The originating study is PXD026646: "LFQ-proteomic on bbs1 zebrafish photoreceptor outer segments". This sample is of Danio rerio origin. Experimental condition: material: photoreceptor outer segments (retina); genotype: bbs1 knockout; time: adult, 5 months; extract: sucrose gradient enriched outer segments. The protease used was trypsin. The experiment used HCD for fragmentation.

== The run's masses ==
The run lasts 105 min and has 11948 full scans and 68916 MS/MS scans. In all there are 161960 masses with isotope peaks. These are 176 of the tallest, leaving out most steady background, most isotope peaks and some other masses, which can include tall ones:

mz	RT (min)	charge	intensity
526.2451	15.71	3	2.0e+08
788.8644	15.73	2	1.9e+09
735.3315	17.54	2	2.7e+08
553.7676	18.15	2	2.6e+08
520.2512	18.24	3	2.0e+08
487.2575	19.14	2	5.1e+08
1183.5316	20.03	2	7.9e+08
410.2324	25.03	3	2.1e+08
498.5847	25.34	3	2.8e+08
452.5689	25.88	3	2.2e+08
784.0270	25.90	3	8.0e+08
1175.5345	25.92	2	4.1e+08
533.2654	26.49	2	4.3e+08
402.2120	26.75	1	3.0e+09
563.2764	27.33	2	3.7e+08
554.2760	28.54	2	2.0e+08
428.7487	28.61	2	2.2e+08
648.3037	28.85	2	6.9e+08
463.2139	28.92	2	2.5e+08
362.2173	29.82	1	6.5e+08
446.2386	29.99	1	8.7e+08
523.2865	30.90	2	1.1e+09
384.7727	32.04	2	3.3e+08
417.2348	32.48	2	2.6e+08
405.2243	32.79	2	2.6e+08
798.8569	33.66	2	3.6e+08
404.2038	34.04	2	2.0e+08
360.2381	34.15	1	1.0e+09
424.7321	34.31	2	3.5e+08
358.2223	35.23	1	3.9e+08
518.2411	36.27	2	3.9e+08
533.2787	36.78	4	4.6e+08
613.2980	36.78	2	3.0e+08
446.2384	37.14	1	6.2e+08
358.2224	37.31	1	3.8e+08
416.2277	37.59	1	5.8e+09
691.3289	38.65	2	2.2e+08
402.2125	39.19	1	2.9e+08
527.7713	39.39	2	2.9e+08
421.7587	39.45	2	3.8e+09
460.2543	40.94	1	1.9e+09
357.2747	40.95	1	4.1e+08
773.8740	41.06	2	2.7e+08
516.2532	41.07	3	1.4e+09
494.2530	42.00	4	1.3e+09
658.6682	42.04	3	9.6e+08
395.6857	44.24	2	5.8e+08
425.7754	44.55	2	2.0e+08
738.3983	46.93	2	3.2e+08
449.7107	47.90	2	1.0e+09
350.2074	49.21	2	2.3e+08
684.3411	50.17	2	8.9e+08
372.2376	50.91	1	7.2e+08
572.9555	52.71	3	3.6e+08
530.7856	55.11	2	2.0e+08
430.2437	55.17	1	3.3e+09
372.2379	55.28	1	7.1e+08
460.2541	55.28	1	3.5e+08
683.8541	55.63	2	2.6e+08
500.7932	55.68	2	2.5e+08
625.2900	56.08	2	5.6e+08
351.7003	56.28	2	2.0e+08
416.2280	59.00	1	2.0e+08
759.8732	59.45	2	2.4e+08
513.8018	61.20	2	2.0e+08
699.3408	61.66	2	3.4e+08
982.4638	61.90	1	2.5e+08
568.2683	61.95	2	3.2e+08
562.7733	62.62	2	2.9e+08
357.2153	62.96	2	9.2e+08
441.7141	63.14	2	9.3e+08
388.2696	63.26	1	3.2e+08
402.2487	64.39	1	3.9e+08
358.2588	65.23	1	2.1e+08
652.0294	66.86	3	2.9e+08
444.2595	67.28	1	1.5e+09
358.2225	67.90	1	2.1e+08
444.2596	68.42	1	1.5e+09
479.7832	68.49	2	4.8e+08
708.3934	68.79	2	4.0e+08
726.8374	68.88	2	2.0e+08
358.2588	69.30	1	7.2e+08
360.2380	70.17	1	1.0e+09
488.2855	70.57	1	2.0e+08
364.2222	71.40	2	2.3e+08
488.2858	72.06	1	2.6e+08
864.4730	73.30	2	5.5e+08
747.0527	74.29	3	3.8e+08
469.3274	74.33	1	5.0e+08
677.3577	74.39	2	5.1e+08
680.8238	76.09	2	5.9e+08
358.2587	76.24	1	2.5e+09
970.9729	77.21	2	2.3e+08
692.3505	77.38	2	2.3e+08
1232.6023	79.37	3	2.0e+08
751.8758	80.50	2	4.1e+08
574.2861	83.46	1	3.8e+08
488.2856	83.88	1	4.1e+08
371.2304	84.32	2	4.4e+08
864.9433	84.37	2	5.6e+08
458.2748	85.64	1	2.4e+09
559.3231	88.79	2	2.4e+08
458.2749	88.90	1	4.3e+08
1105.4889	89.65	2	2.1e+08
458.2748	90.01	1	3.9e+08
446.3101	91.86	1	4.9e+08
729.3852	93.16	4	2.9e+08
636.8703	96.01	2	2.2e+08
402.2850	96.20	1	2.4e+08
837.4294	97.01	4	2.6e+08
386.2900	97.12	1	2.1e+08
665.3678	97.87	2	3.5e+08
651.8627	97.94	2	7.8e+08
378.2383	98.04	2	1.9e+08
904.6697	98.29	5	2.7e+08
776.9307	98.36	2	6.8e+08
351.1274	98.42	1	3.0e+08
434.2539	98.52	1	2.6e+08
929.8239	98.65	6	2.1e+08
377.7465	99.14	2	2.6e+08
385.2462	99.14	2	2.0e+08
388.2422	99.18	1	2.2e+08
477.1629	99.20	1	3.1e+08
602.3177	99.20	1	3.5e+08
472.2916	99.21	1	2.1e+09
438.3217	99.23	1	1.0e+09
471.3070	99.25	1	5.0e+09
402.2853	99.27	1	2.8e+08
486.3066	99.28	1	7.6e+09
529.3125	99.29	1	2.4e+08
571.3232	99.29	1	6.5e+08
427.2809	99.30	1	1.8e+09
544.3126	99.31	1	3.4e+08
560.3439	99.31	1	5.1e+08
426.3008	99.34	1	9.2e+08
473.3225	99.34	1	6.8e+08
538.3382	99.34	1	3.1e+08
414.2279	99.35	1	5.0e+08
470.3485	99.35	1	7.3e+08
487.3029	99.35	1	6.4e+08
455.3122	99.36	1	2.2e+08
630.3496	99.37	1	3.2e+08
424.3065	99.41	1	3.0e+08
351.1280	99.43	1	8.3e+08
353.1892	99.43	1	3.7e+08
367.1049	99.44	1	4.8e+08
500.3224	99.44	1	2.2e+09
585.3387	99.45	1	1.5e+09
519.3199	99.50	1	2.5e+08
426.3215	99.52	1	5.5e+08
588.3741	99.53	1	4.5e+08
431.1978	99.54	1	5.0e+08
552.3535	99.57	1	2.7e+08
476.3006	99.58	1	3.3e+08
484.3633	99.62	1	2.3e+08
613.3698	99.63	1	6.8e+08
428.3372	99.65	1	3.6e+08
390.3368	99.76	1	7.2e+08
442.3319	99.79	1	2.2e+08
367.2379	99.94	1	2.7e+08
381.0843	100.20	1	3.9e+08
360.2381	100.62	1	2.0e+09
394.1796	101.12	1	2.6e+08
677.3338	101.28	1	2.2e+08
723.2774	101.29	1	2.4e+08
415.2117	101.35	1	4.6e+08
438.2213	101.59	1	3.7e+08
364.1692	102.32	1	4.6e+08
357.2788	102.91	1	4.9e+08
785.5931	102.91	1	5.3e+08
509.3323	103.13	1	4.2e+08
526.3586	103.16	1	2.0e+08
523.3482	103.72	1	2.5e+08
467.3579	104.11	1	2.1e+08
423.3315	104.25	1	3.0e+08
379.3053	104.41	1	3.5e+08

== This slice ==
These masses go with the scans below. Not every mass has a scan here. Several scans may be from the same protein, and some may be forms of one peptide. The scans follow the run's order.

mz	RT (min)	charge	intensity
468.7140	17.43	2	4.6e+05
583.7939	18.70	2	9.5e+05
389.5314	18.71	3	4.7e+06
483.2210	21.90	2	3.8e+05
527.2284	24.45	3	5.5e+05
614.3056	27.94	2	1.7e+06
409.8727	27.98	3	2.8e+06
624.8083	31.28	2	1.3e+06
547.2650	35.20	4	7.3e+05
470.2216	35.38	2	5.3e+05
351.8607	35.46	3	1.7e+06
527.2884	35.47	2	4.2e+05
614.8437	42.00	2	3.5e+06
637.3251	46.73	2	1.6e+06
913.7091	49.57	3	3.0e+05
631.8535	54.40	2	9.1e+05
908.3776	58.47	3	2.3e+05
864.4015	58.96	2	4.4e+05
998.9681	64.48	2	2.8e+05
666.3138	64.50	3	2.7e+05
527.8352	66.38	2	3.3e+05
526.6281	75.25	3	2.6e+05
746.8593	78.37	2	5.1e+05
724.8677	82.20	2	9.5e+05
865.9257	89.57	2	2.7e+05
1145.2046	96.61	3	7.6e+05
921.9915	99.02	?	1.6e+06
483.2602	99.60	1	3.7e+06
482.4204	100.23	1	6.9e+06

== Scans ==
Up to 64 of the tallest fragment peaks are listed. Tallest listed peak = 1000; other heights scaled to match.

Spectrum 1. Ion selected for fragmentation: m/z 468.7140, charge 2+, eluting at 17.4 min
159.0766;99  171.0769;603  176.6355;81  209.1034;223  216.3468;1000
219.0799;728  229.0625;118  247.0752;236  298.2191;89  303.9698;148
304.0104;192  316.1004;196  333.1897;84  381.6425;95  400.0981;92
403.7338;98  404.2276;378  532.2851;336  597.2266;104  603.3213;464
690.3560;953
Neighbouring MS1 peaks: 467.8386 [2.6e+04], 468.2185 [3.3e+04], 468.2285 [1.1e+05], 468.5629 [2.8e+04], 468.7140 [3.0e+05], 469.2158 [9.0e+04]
Assignments:
- y_3, 333.1897
- y_4, 404.2276
- y_5, 532.2851
- y_6, 603.3213
- y_7, 690.3560
- b_2, 247.0752
- b_2-H2O, 229.0625
- b_3-H2O, 316.1004
- a_2, 219.0799
- int SA, 159.0766
Top hit: DMSAQATGR, 0.99
From: Alanine--tRNA ligase (aars1, Q1LVL3)

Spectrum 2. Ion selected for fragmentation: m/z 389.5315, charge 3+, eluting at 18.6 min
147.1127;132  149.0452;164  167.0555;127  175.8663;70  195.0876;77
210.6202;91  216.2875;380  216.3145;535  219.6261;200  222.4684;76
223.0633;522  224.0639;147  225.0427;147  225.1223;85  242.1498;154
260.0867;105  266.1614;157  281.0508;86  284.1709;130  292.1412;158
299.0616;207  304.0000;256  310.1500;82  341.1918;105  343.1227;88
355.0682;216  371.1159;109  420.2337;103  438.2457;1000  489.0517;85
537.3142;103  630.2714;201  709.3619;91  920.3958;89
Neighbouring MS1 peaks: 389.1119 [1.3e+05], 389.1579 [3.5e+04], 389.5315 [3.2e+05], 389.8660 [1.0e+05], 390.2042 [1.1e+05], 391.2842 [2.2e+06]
Assignments:
- y_1, 147.1127
- y_2, 284.1709
- y_3, 341.1918
- y_4, 438.2457
- y_4 2+, 219.6261
- y_5, 537.3142
- y_7, 709.3619
- b_2, 242.1498
- b_6, 630.2714
- y_2-H2O, 266.1614
- y_4-H2O, 420.2337
- b_2-NH3, 225.1223
- int SGD, 260.0867
- int PGH, 292.1412
Top hit: LQESGDVPGHK, 0.99
From: Protein lin-7 homolog (lin7a, A0A8M2BC73)

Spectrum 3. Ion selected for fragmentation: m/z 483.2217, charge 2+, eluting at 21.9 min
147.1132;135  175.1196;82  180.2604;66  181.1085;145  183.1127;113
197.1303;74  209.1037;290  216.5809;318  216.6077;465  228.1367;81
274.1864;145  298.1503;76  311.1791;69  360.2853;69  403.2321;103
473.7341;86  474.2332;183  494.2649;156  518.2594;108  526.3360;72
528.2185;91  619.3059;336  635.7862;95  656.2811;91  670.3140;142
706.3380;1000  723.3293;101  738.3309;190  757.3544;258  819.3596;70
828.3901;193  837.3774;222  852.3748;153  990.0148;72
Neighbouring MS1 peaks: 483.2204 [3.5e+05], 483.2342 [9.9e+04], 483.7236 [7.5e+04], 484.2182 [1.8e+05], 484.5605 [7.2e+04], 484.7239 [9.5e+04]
Assignments:
- y_1, 175.1196
- y_2, 274.1864
- y_3, 403.2321
- y_4, 518.2594
- y_5, 619.3059
- y_6, 706.3380
- y_7, 837.3774
- y_7-H2O, 819.3596
Top hit: GAMSTDEVR, 0.99
From: Alanine--tRNA ligase (aars1, Q1LVL3)
Further peaks fit a co-eluting peptide: HAFGDQYK, 2+, precursor 483.23. Ions: y_1 147.1132, b_2 209.1037, b_5 528.2185, b_6 656.2811, y_6 757.3544, y_7 828.3901

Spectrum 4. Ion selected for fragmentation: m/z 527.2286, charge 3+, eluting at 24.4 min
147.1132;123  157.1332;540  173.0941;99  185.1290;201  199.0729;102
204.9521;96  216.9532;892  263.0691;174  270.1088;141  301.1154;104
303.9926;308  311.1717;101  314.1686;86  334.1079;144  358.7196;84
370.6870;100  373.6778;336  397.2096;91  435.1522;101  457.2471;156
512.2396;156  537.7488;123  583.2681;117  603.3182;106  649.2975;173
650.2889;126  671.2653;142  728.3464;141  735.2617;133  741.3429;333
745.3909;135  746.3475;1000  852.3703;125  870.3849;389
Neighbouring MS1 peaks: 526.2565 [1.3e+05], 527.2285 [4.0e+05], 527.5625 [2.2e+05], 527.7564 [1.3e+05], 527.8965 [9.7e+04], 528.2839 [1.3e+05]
Assignments:
- y_1, 147.1132
- y_3, 397.2096
- y_4, 512.2396
- y_5, 649.2975
- y_6, 746.3475
- y_6 2+, 373.6778
- y_9 2+, 537.7488
- b_2, 263.0691
- b_3, 334.1079
- b_4, 435.1522
- b_7, 735.2617
- y_6-H2O, 728.3464
- b_2-CH4SO, 199.0729
- b_3-CH4SO, 270.1088
- b_7-CH4SO, 671.2653
- int AND, 301.1154
Top hit: M[+15.9949]DATANDVPHDSYK, 0.99
From: Protein disulfide-isomerase A4 (pdia4, Q1ECX9)

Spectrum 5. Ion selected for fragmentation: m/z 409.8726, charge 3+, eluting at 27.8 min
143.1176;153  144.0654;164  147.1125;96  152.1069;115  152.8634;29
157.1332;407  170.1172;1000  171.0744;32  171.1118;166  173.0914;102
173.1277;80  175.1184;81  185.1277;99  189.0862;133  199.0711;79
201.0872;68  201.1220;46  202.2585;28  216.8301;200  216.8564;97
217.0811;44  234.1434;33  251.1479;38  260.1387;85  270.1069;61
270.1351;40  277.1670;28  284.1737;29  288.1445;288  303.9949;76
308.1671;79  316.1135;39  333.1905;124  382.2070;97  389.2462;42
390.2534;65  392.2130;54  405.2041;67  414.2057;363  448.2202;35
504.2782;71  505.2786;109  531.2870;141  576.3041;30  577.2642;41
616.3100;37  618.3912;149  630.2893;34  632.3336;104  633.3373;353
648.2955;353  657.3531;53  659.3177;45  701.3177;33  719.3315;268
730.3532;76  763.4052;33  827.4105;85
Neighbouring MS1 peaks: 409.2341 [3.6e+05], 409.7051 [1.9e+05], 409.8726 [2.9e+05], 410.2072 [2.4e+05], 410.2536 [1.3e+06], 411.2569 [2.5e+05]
Assignments:
- y_1, 147.1125
- y_2, 284.1737
- y_5, 659.3177
- y_6, 730.3532
- y_7, 827.4105
- y_7 2+, 414.2057
- b_2, 217.0811
- y_7-CH4SO, 763.4052
- y_7-CH4SO 2+, 382.2070
- y_7-H2O 2+, 405.2041
- b_2-H2O, 199.0711
- b_3-H2O, 270.1069
- a_2, 189.0862
Top hit: DTALPAEM[+15.9949]VHK, 0.99
From: Reticulon (rtn4a, Q4G5W2)

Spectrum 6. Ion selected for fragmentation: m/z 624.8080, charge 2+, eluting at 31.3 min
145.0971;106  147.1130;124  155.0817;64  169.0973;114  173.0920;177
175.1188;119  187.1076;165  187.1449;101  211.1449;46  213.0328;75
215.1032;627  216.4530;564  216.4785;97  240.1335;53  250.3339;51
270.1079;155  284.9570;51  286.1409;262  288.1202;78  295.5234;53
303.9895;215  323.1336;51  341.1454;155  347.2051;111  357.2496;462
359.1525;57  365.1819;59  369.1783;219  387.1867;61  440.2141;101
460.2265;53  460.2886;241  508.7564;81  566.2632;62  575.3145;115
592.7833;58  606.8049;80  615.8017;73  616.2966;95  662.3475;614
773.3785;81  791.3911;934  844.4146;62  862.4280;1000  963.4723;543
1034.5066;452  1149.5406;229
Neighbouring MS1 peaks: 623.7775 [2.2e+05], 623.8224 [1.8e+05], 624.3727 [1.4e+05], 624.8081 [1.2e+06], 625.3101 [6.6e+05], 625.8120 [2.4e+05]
Assignments:
- y_1, 175.1188
- y_3, 347.2051
- y_4, 460.2886
- y_5, 575.3145
- y_6, 662.3475
- y_7, 791.3911
- y_8, 862.4280
- y_9, 963.4723
- y_10, 1034.5066
- y_11, 1149.5406
- b_2, 215.1032
- b_3, 286.1409
- b_4, 387.1867
- y_7-H2O, 773.3785
- y_8-H2O, 844.4146
- y_10-H2O 2+, 508.7564
- y_11-H2O 2+, 566.2632
- b_4-H2O, 369.1783
- b_5-H2O, 440.2141
- a_2, 187.1076
- precursor-H2O 2+, 615.8017
- precursor-NH3 2+, 616.2966
- int AT-CO, 145.0971
- int AT-H2O, 155.0817
- int AT, 173.0920
- int DAT-H2O, 270.1079
- int DAT, 288.1202
Top hit: VDATAESDLATR, 0.99
From: Protein disulfide-isomerase A4 (pdia4, Q1ECX9)

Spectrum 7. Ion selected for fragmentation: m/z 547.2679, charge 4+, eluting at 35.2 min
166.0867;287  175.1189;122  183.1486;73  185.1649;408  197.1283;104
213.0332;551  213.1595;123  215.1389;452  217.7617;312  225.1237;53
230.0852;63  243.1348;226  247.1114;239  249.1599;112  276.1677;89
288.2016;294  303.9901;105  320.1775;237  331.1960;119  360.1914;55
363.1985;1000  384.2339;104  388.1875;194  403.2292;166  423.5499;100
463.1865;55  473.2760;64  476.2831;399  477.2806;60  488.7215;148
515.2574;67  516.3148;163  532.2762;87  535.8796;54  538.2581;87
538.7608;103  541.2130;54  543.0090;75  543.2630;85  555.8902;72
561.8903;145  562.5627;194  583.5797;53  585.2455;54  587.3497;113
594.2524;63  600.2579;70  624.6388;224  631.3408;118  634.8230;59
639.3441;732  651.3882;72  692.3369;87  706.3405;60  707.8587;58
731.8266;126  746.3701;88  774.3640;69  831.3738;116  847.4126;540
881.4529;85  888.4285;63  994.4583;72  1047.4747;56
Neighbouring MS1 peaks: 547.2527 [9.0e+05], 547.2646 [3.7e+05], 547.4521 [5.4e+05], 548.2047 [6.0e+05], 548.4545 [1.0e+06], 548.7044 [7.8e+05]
Assignments:
- y_1, 175.1189
- y_3, 403.2292
- y_4, 516.3148
- y_5, 587.3497
- y_11 2+, 634.8230
- y_11 3+, 423.5499
- y_12 2+, 692.3369
- y_14 2+, 831.3738
- y_16 3+, 624.6388
- b_13 2+, 731.8266
- precursor-NH3 4+, 543.0090
- precursor-NH3 4+ 13C, 543.2630
Top hit: KGEPLDYDGDRSEHAIVER, 0.90
From: Protein disulfide-isomerase A4 (pdia4, Q1ECX9)

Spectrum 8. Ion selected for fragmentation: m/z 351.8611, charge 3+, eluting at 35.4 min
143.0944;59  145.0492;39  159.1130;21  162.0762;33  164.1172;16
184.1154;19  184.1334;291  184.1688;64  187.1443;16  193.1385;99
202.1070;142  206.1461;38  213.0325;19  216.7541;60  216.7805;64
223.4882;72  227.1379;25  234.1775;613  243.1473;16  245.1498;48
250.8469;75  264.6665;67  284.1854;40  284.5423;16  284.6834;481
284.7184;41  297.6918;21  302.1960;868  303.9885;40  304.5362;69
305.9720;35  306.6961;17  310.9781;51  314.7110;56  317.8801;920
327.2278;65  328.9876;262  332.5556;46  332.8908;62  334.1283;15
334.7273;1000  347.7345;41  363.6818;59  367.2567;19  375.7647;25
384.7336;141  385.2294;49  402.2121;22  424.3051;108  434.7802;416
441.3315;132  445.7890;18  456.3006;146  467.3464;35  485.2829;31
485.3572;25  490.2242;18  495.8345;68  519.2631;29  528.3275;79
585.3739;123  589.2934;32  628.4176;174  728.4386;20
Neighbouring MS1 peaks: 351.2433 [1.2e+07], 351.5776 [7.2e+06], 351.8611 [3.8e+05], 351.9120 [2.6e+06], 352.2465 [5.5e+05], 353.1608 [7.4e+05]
Assignments:
- y_4, 490.2242
- y_5, 589.2934
- y_6 2+, 363.6818
- a_2, 187.1443
Top hit: LTLHVDEAR, 0.90
From: Alanine--tRNA ligase (aars1, Q1LVL3)

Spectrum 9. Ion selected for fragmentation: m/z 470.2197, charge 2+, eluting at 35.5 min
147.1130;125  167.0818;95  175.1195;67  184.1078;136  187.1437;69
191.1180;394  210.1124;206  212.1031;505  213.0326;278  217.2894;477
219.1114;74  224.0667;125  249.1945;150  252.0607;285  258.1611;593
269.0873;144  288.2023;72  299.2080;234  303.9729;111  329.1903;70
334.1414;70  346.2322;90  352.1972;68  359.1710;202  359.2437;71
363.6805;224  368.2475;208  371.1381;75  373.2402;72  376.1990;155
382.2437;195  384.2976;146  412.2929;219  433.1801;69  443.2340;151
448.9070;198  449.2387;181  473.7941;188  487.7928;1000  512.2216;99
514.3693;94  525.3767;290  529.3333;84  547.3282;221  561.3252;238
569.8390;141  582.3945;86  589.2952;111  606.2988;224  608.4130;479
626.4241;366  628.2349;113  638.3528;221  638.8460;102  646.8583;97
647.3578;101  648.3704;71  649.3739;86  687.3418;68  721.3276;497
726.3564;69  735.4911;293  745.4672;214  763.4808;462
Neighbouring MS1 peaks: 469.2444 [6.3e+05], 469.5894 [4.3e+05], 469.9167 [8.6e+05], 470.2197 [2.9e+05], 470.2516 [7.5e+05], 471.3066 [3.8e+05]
Assignments:
- y_1, 175.1195
- y_3, 329.1903
- y_4, 443.2340
- y_5, 606.2988
- y_6, 721.3276
- b_2, 219.1114
- b_3, 334.1414
- a_2, 191.1180
Top hit: AFDYNGPR, 0.90
From: Protein disulfide-isomerase A4 (pdia4, Q1ECX9)

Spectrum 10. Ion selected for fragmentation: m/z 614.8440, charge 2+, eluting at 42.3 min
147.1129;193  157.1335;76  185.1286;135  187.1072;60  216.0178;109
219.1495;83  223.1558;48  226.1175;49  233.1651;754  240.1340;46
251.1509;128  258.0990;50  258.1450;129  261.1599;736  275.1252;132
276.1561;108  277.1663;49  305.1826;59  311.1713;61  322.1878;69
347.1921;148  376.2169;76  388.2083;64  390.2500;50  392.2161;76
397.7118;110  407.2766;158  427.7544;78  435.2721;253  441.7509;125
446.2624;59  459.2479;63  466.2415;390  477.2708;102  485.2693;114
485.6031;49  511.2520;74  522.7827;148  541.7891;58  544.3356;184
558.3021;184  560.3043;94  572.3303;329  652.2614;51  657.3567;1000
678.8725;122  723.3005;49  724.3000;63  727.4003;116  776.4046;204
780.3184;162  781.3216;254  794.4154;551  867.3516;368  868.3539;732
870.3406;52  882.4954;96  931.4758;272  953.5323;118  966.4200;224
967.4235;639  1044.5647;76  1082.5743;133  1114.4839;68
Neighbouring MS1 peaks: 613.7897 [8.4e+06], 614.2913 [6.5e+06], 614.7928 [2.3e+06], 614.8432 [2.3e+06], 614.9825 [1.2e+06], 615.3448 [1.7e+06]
Assignments: -
Top hit: unknown

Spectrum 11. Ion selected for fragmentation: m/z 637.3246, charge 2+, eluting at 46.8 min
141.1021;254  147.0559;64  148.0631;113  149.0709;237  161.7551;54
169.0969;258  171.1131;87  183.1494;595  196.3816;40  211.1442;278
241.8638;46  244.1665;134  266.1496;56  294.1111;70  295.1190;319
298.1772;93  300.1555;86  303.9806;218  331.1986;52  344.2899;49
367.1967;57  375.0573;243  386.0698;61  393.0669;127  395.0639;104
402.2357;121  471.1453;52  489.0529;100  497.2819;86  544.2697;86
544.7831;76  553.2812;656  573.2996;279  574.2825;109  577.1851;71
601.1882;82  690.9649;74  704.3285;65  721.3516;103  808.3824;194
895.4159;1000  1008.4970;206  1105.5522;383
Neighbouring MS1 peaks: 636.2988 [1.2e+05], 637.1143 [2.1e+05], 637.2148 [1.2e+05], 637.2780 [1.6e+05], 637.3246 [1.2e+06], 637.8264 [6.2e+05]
Assignments:
- y_2, 244.1665
- y_3, 331.1986
- y_4, 402.2357
- y_6, 574.2825
- y_7, 721.3516
- y_8, 808.3824
- y_9, 895.4159
- y_10, 1008.4970
- y_11, 1105.5522
- y_11 2+, 553.2812
- b_2, 169.0969
- b_3, 266.1496
- y_7-NH3, 704.3285
- y_11-H2O 2+, 544.2697
- a_2, 141.1021
- int PI-CO, 183.1494
- int PI, 211.1442
- int PIS, 298.1772
Top hit: PAPISSFGDASPK, 0.99
From: Reticulon (rtn4a, Q4G5W2)

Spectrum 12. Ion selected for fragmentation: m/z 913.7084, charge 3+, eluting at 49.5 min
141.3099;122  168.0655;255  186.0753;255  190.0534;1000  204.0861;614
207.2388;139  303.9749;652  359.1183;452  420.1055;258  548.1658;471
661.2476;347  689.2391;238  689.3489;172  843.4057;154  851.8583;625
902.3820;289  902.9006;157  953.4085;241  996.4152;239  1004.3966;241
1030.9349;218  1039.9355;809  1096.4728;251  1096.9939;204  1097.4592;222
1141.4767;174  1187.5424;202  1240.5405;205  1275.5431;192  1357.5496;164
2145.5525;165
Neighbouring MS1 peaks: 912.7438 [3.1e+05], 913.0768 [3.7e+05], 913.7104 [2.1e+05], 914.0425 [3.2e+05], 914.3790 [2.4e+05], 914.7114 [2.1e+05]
Assignments:
- y_8, 1004.3966
- y_9, 1141.4767
- y_10, 1240.5405
- y_14 2+, 851.8583
- y_15 2+, 902.3820
- y_17 2+, 996.4152
- y_18 2+, 1039.9355
- y_19 2+, 1096.4728
- y_22 2+, 1275.5431
- b_1, 190.0534
- b_3, 420.1055
- b_4, 548.1658
- b_5, 661.2476
- y_18-H2O 2+, 1030.9349
- int DDQ, 359.1183
Top hit: [+42.0106]-M[+15.9949]DDQISSTTPSYDVHHDDEGEFR, 0.90
From: Reticulon (rtn4a, Q4G5W2)

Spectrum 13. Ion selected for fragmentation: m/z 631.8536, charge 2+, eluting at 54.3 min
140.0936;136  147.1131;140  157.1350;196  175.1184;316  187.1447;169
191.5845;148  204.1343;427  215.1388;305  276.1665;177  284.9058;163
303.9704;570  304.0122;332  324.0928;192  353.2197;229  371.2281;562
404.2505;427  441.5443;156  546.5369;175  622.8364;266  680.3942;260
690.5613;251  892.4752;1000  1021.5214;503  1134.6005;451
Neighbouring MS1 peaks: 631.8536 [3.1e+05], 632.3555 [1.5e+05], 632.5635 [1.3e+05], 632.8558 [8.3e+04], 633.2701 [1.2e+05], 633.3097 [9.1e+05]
Assignments:
- y_1, 147.1131
- y_2, 204.1343
- y_4, 404.2505
- y_6, 680.3942
- y_8, 892.4752
- y_9, 1021.5214
- y_10, 1134.6005
- b_3, 371.2281
- b_3-H2O, 353.2197
Top hit: KLEPDYISLGK, 0.99
From: Protein disulfide-isomerase A4 (pdia4, Q1ECX9)

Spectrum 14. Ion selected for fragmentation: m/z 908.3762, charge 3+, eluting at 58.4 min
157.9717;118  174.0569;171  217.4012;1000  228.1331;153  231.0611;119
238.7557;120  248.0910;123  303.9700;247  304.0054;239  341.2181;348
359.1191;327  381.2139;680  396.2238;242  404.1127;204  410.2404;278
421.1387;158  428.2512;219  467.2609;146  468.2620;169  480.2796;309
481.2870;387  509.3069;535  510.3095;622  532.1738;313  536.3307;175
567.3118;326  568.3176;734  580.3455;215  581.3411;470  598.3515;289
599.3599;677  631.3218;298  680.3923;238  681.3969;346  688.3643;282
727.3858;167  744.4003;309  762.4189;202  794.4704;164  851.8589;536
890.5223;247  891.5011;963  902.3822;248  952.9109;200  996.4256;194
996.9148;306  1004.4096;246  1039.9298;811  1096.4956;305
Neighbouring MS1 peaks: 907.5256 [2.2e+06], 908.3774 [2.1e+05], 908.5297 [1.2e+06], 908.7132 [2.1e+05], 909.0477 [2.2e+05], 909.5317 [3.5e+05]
Compared with scan 12, the neutral mass is about 16.00 Da lighter. Recurring here: that scan's y_8, y_14 2+, y_15 2+, y_17 2+, y_18 2+ and y_19 2+. Moved by the same mass: scan 12's b_1 to 174.0569, b_3 to 404.1127, b_4 to 532.1738.
Assignments:
- y_8, 1004.4096
- y_14 2+, 851.8589
- y_15 2+, 902.3822
- y_16 2+, 952.9109
- y_17 2+, 996.4256
- y_18 2+, 1039.9298
- y_19 2+, 1096.4956
- b_1, 174.0569
- b_3, 404.1127
- b_4, 532.1738
Top hit: [+42.0106]-MDDQISSTTPSYDVHHDDEGEFR, 0.90
From: Reticulon (rtn4a, Q4G5W2)

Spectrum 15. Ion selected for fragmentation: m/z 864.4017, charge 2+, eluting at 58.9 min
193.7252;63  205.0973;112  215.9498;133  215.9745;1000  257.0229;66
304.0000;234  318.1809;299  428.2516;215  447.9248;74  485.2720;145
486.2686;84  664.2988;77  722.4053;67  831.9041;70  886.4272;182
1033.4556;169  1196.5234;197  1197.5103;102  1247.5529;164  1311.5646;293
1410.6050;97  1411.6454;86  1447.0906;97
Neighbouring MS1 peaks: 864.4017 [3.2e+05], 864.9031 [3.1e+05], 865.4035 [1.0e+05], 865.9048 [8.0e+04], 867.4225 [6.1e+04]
Assignments:
- y_4, 428.2516
- y_5, 485.2720
- y_9, 886.4272
- y_10, 1033.4556
- y_11, 1196.5234
- y_12, 1311.5646
- y_13, 1410.6050
- b_2, 205.0973
- b_3, 318.1809
- y_12-CH4SO, 1247.5529
Top hit: FGIVDYM[+15.9949]SDQAGPPSK, 0.99
From: Protein disulfide-isomerase A4 (pdia4, Q1ECX9)

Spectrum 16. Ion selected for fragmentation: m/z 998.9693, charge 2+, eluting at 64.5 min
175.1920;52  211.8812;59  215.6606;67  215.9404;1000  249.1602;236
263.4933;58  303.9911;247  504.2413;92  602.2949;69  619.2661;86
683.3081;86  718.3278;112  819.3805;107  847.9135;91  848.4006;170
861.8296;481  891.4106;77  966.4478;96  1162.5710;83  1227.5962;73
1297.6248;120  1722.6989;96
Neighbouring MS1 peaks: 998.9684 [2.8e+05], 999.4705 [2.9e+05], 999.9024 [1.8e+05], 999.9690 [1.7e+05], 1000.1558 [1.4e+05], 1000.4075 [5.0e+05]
Assignments:
- y_5, 504.2413
- y_6, 619.2661
- y_7, 718.3278
- y_8, 819.3805
- y_9, 966.4478
- y_12, 1297.6248
- y_16 2+, 847.9135
- y_17 2+, 891.4106
- y_11-CH4SO, 1162.5710
- b_7-NH3, 683.3081
Top hit: TNSPQTAAM[+15.9949]LFTVDNDAGK, 0.90
From: Alanine--tRNA ligase (aars1, Q1LVL3)

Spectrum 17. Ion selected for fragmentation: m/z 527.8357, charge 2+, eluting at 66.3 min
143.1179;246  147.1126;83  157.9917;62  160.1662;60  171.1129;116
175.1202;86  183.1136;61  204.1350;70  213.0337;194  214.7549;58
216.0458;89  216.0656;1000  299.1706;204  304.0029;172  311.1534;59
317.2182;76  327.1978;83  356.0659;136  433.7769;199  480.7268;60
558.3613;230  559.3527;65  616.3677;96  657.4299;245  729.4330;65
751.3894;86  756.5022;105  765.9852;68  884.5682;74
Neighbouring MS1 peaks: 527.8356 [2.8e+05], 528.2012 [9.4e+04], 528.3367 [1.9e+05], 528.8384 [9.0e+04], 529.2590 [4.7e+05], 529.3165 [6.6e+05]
Assignments:
- y_1, 147.1126
- y_2, 204.1350
- y_3, 317.2182
- y_6, 558.3613
- y_7, 657.4299
- y_8, 756.5022
- y_9, 884.5682
- b_2, 171.1129
- b_3, 299.1706
- a_2, 143.1179
Top hit: AVQVVGALIGK, 0.99
From: COP9 signalosome complex subunit 6 isoform X1 (cops6, A0AC58H6A9)

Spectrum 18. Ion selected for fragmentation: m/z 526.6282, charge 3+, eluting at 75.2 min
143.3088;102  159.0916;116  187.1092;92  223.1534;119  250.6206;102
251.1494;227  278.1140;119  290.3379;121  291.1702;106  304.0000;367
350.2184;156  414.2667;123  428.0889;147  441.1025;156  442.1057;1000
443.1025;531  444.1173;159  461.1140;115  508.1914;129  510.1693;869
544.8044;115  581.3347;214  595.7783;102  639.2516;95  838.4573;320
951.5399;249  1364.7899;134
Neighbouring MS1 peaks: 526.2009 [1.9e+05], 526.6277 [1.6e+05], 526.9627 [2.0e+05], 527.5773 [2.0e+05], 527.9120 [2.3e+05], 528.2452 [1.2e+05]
Assignments:
- y_5, 581.3347
- y_5 2+, 291.1702
- y_8, 838.4573
- y_9, 951.5399
- y_10 2+, 544.8044
- b_3, 278.1140
Top hit: GGYVLHIGTVYGTLK, 0.90
From: Alanine--tRNA ligase (aars1, Q1LVL3)

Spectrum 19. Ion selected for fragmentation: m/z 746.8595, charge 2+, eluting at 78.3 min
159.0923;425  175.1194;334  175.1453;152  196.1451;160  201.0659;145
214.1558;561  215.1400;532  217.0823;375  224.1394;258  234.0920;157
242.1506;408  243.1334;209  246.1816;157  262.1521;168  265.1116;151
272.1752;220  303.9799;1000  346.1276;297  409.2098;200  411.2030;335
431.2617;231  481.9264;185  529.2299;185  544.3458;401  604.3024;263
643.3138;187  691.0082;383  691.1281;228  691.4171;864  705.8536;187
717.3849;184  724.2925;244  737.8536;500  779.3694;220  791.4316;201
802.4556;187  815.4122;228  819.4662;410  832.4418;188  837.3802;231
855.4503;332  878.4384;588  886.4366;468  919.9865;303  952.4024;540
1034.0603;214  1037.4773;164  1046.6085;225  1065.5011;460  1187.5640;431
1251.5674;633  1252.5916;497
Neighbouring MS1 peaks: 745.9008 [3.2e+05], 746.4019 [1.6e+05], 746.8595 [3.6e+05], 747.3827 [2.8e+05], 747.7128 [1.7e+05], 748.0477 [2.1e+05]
Assignments:
- y_1, 175.1194
- y_2, 262.1521
- y_6, 724.2925
- y_7, 837.3802
- y_8, 952.4024
- y_9, 1065.5011
- y_10, 1251.5674
- b_2, 242.1506
- b_2-H2O, 224.1394
- b_3-NH3, 411.2030
- a_2, 214.1558
- precursor-H2O 2+, 737.8536
- int EES, 346.1276
- imm. W, 159.0923
Top hit: QIWLDLGM[+15.9949]EESR, 0.99
From: Alanine--tRNA ligase (aars1, Q1LVL3)

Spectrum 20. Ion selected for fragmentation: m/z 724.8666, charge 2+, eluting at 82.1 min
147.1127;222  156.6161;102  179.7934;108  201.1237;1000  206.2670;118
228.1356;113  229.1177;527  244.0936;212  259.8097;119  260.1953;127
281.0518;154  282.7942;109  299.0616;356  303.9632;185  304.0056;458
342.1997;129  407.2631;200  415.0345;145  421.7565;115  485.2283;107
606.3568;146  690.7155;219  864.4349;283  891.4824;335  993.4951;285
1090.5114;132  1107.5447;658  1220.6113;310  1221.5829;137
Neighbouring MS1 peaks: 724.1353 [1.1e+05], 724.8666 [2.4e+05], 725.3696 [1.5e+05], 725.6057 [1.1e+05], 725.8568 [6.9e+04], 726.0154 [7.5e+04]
Assignments:
- y_1, 147.1127
- y_2, 260.1953
- y_3, 407.2631
- y_5, 606.3568
- y_7, 864.4349
- y_8, 993.4951
- y_9, 1107.5447
- y_10, 1220.6113
- b_2, 229.1177
- b_3, 342.1997
- y_9-NH3, 1090.5114
- a_2, 201.1237
- int IN, 228.1356
- int NE, 244.0936
Top hit: DIINEEEAQFLK, 0.99
From: Alanine--tRNA ligase (aars1, Q1LVL3)

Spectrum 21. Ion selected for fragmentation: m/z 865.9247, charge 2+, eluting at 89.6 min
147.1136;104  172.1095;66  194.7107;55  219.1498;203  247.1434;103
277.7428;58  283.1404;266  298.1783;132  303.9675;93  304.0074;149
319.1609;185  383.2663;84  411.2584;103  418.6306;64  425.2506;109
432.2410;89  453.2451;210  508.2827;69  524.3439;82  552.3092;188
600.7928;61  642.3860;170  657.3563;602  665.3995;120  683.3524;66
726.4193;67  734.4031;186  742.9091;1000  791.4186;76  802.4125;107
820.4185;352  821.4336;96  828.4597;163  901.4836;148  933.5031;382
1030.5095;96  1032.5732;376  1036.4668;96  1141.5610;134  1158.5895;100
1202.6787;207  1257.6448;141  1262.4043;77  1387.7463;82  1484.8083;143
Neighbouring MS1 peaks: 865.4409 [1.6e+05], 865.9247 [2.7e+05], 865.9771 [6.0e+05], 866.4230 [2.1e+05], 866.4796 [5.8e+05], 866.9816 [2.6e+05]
Assignments:
- y_1, 147.1136
- y_3, 319.1609
- y_4, 432.2410
- y_6, 642.3860
- y_7, 802.4125
- y_8, 901.4836
- y_9, 1030.5095
- y_10, 1158.5895
- y_11, 1257.6448
- y_10-NH3, 1141.5610
Top hit: ASEWVQEVC[+57.0215]PLLDGK, 0.99
From: Alanine--tRNA ligase (aars1, Q1LVL3)

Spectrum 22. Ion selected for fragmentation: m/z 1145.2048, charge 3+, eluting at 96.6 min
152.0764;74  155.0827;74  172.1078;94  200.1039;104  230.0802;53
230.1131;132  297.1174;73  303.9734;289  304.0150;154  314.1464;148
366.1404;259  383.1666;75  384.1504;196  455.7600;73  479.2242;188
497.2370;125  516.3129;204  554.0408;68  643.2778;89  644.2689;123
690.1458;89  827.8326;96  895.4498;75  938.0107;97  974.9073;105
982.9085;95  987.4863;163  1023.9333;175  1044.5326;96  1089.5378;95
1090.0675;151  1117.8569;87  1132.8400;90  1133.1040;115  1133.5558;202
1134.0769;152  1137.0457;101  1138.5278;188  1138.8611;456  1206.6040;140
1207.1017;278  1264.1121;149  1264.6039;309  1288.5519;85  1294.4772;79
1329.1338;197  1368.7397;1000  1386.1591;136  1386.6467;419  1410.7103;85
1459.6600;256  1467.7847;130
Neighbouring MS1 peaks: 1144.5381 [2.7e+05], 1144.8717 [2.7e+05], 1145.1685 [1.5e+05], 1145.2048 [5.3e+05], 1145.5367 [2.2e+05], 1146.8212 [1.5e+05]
Assignments:
- y_6, 516.3129
- y_14, 1368.7397
- y_15, 1467.7847
- y_19 2+, 938.0107
- y_22 2+, 1089.5378
- y_24 2+, 1206.6040
- y_25 2+, 1264.1121
- y_27 2+, 1386.1591
- y_28 2+, 1459.6600
- b_2, 200.1039
- b_3, 314.1464
- b_18 2+, 982.9085
- b_3-NH3, 297.1174
- b_4-H2O, 383.1666
- b_4-NH3, 384.1504
- b_5-NH3, 497.2370
- b_6-H2O, 643.2778
- b_6-NH3, 644.2689
- b_19-NH3 2+, 1023.9333
- a_2, 172.1078
- precursor-H2O 3+, 1138.5278
- precursor-NH3 3+, 1138.8611
- y_24 2+ 13C, 1207.1017
- y_25 2+ 13C, 1264.6039
Top hit: QANSLM[+15.9949]DEDFSSSEAQAHVPEVEGILDLAGGAK picked at isotope +2, 0.90
From: Reticulon (rtn4a, Q4G5W2)

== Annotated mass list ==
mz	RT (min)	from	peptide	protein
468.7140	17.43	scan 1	DMSAQATGR	aars1
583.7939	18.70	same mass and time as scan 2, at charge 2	LQESGDVPGHK	lin7a
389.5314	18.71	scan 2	LQESGDVPGHK	lin7a
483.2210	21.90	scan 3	GAMSTDEVR	aars1
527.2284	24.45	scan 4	M[+15.9949]DATANDVPHDSYK	pdia4
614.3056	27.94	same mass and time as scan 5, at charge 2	DTALPAEM[+15.9949]VHK	rtn4a
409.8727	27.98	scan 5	DTALPAEM[+15.9949]VHK	rtn4a
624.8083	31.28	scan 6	VDATAESDLATR	pdia4
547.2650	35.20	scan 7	KGEPLDYDGDRSEHAIVER	pdia4
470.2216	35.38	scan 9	AFDYNGPR	pdia4
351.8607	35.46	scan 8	LTLHVDEAR	aars1
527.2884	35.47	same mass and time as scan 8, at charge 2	LTLHVDEAR	aars1
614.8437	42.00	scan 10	unknown	-
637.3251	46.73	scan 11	PAPISSFGDASPK	rtn4a
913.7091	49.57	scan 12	[+42.0106]-M[+15.9949]DDQISSTTPSYDVHHDDEGEFR	rtn4a
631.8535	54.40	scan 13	KLEPDYISLGK	pdia4
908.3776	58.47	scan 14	[+42.0106]-MDDQISSTTPSYDVHHDDEGEFR	rtn4a
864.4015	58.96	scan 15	FGIVDYM[+15.9949]SDQAGPPSK	pdia4
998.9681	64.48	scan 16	TNSPQTAAM[+15.9949]LFTVDNDAGK	aars1
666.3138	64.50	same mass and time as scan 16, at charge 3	TNSPQTAAM[+15.9949]LFTVDNDAGK	aars1
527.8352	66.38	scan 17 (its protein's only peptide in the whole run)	AVQVVGALIGK	cops6 (rests on one peptide)
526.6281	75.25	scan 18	GGYVLHIGTVYGTLK	aars1
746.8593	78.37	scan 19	QIWLDLGM[+15.9949]EESR	aars1
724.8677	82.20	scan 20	DIINEEEAQFLK	aars1
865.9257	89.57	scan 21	ASEWVQEVC[+57.0215]PLLDGK	aars1
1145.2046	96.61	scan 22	QANSLM[+15.9949]DEDFSSSEAQAHVPEVEGILDLAGGAK picked at isotope +2	rtn4a
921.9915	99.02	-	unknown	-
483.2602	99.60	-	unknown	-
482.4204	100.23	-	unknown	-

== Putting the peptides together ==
- Scans 1, 3, 8, 16, 18, 19, 20 and 21: 8 peptides of Alanine--tRNA ligase (aars1, Q1LVL3). These scans cover residues 179-190, 398-409, 595-609, 614-622, 667-675, 905-923, 941-955 and 960-968 of its 991 residues.
- Scans 4, 6, 7, 9, 13 and 15: 6 peptides of Protein disulfide-isomerase A4 (pdia4, Q1ECX9). These scans cover residues 142-160, 232-243, 260-267, 270-285, 557-567 and 580-593 of its 642 residues.
- Scans 5, 11, 12, 14 and 22: 4 peptides of Reticulon (rtn4a, Q4G5W2). These scans cover residues 1-23, 27-59, 99-111 and 210-220 of its 322 residues.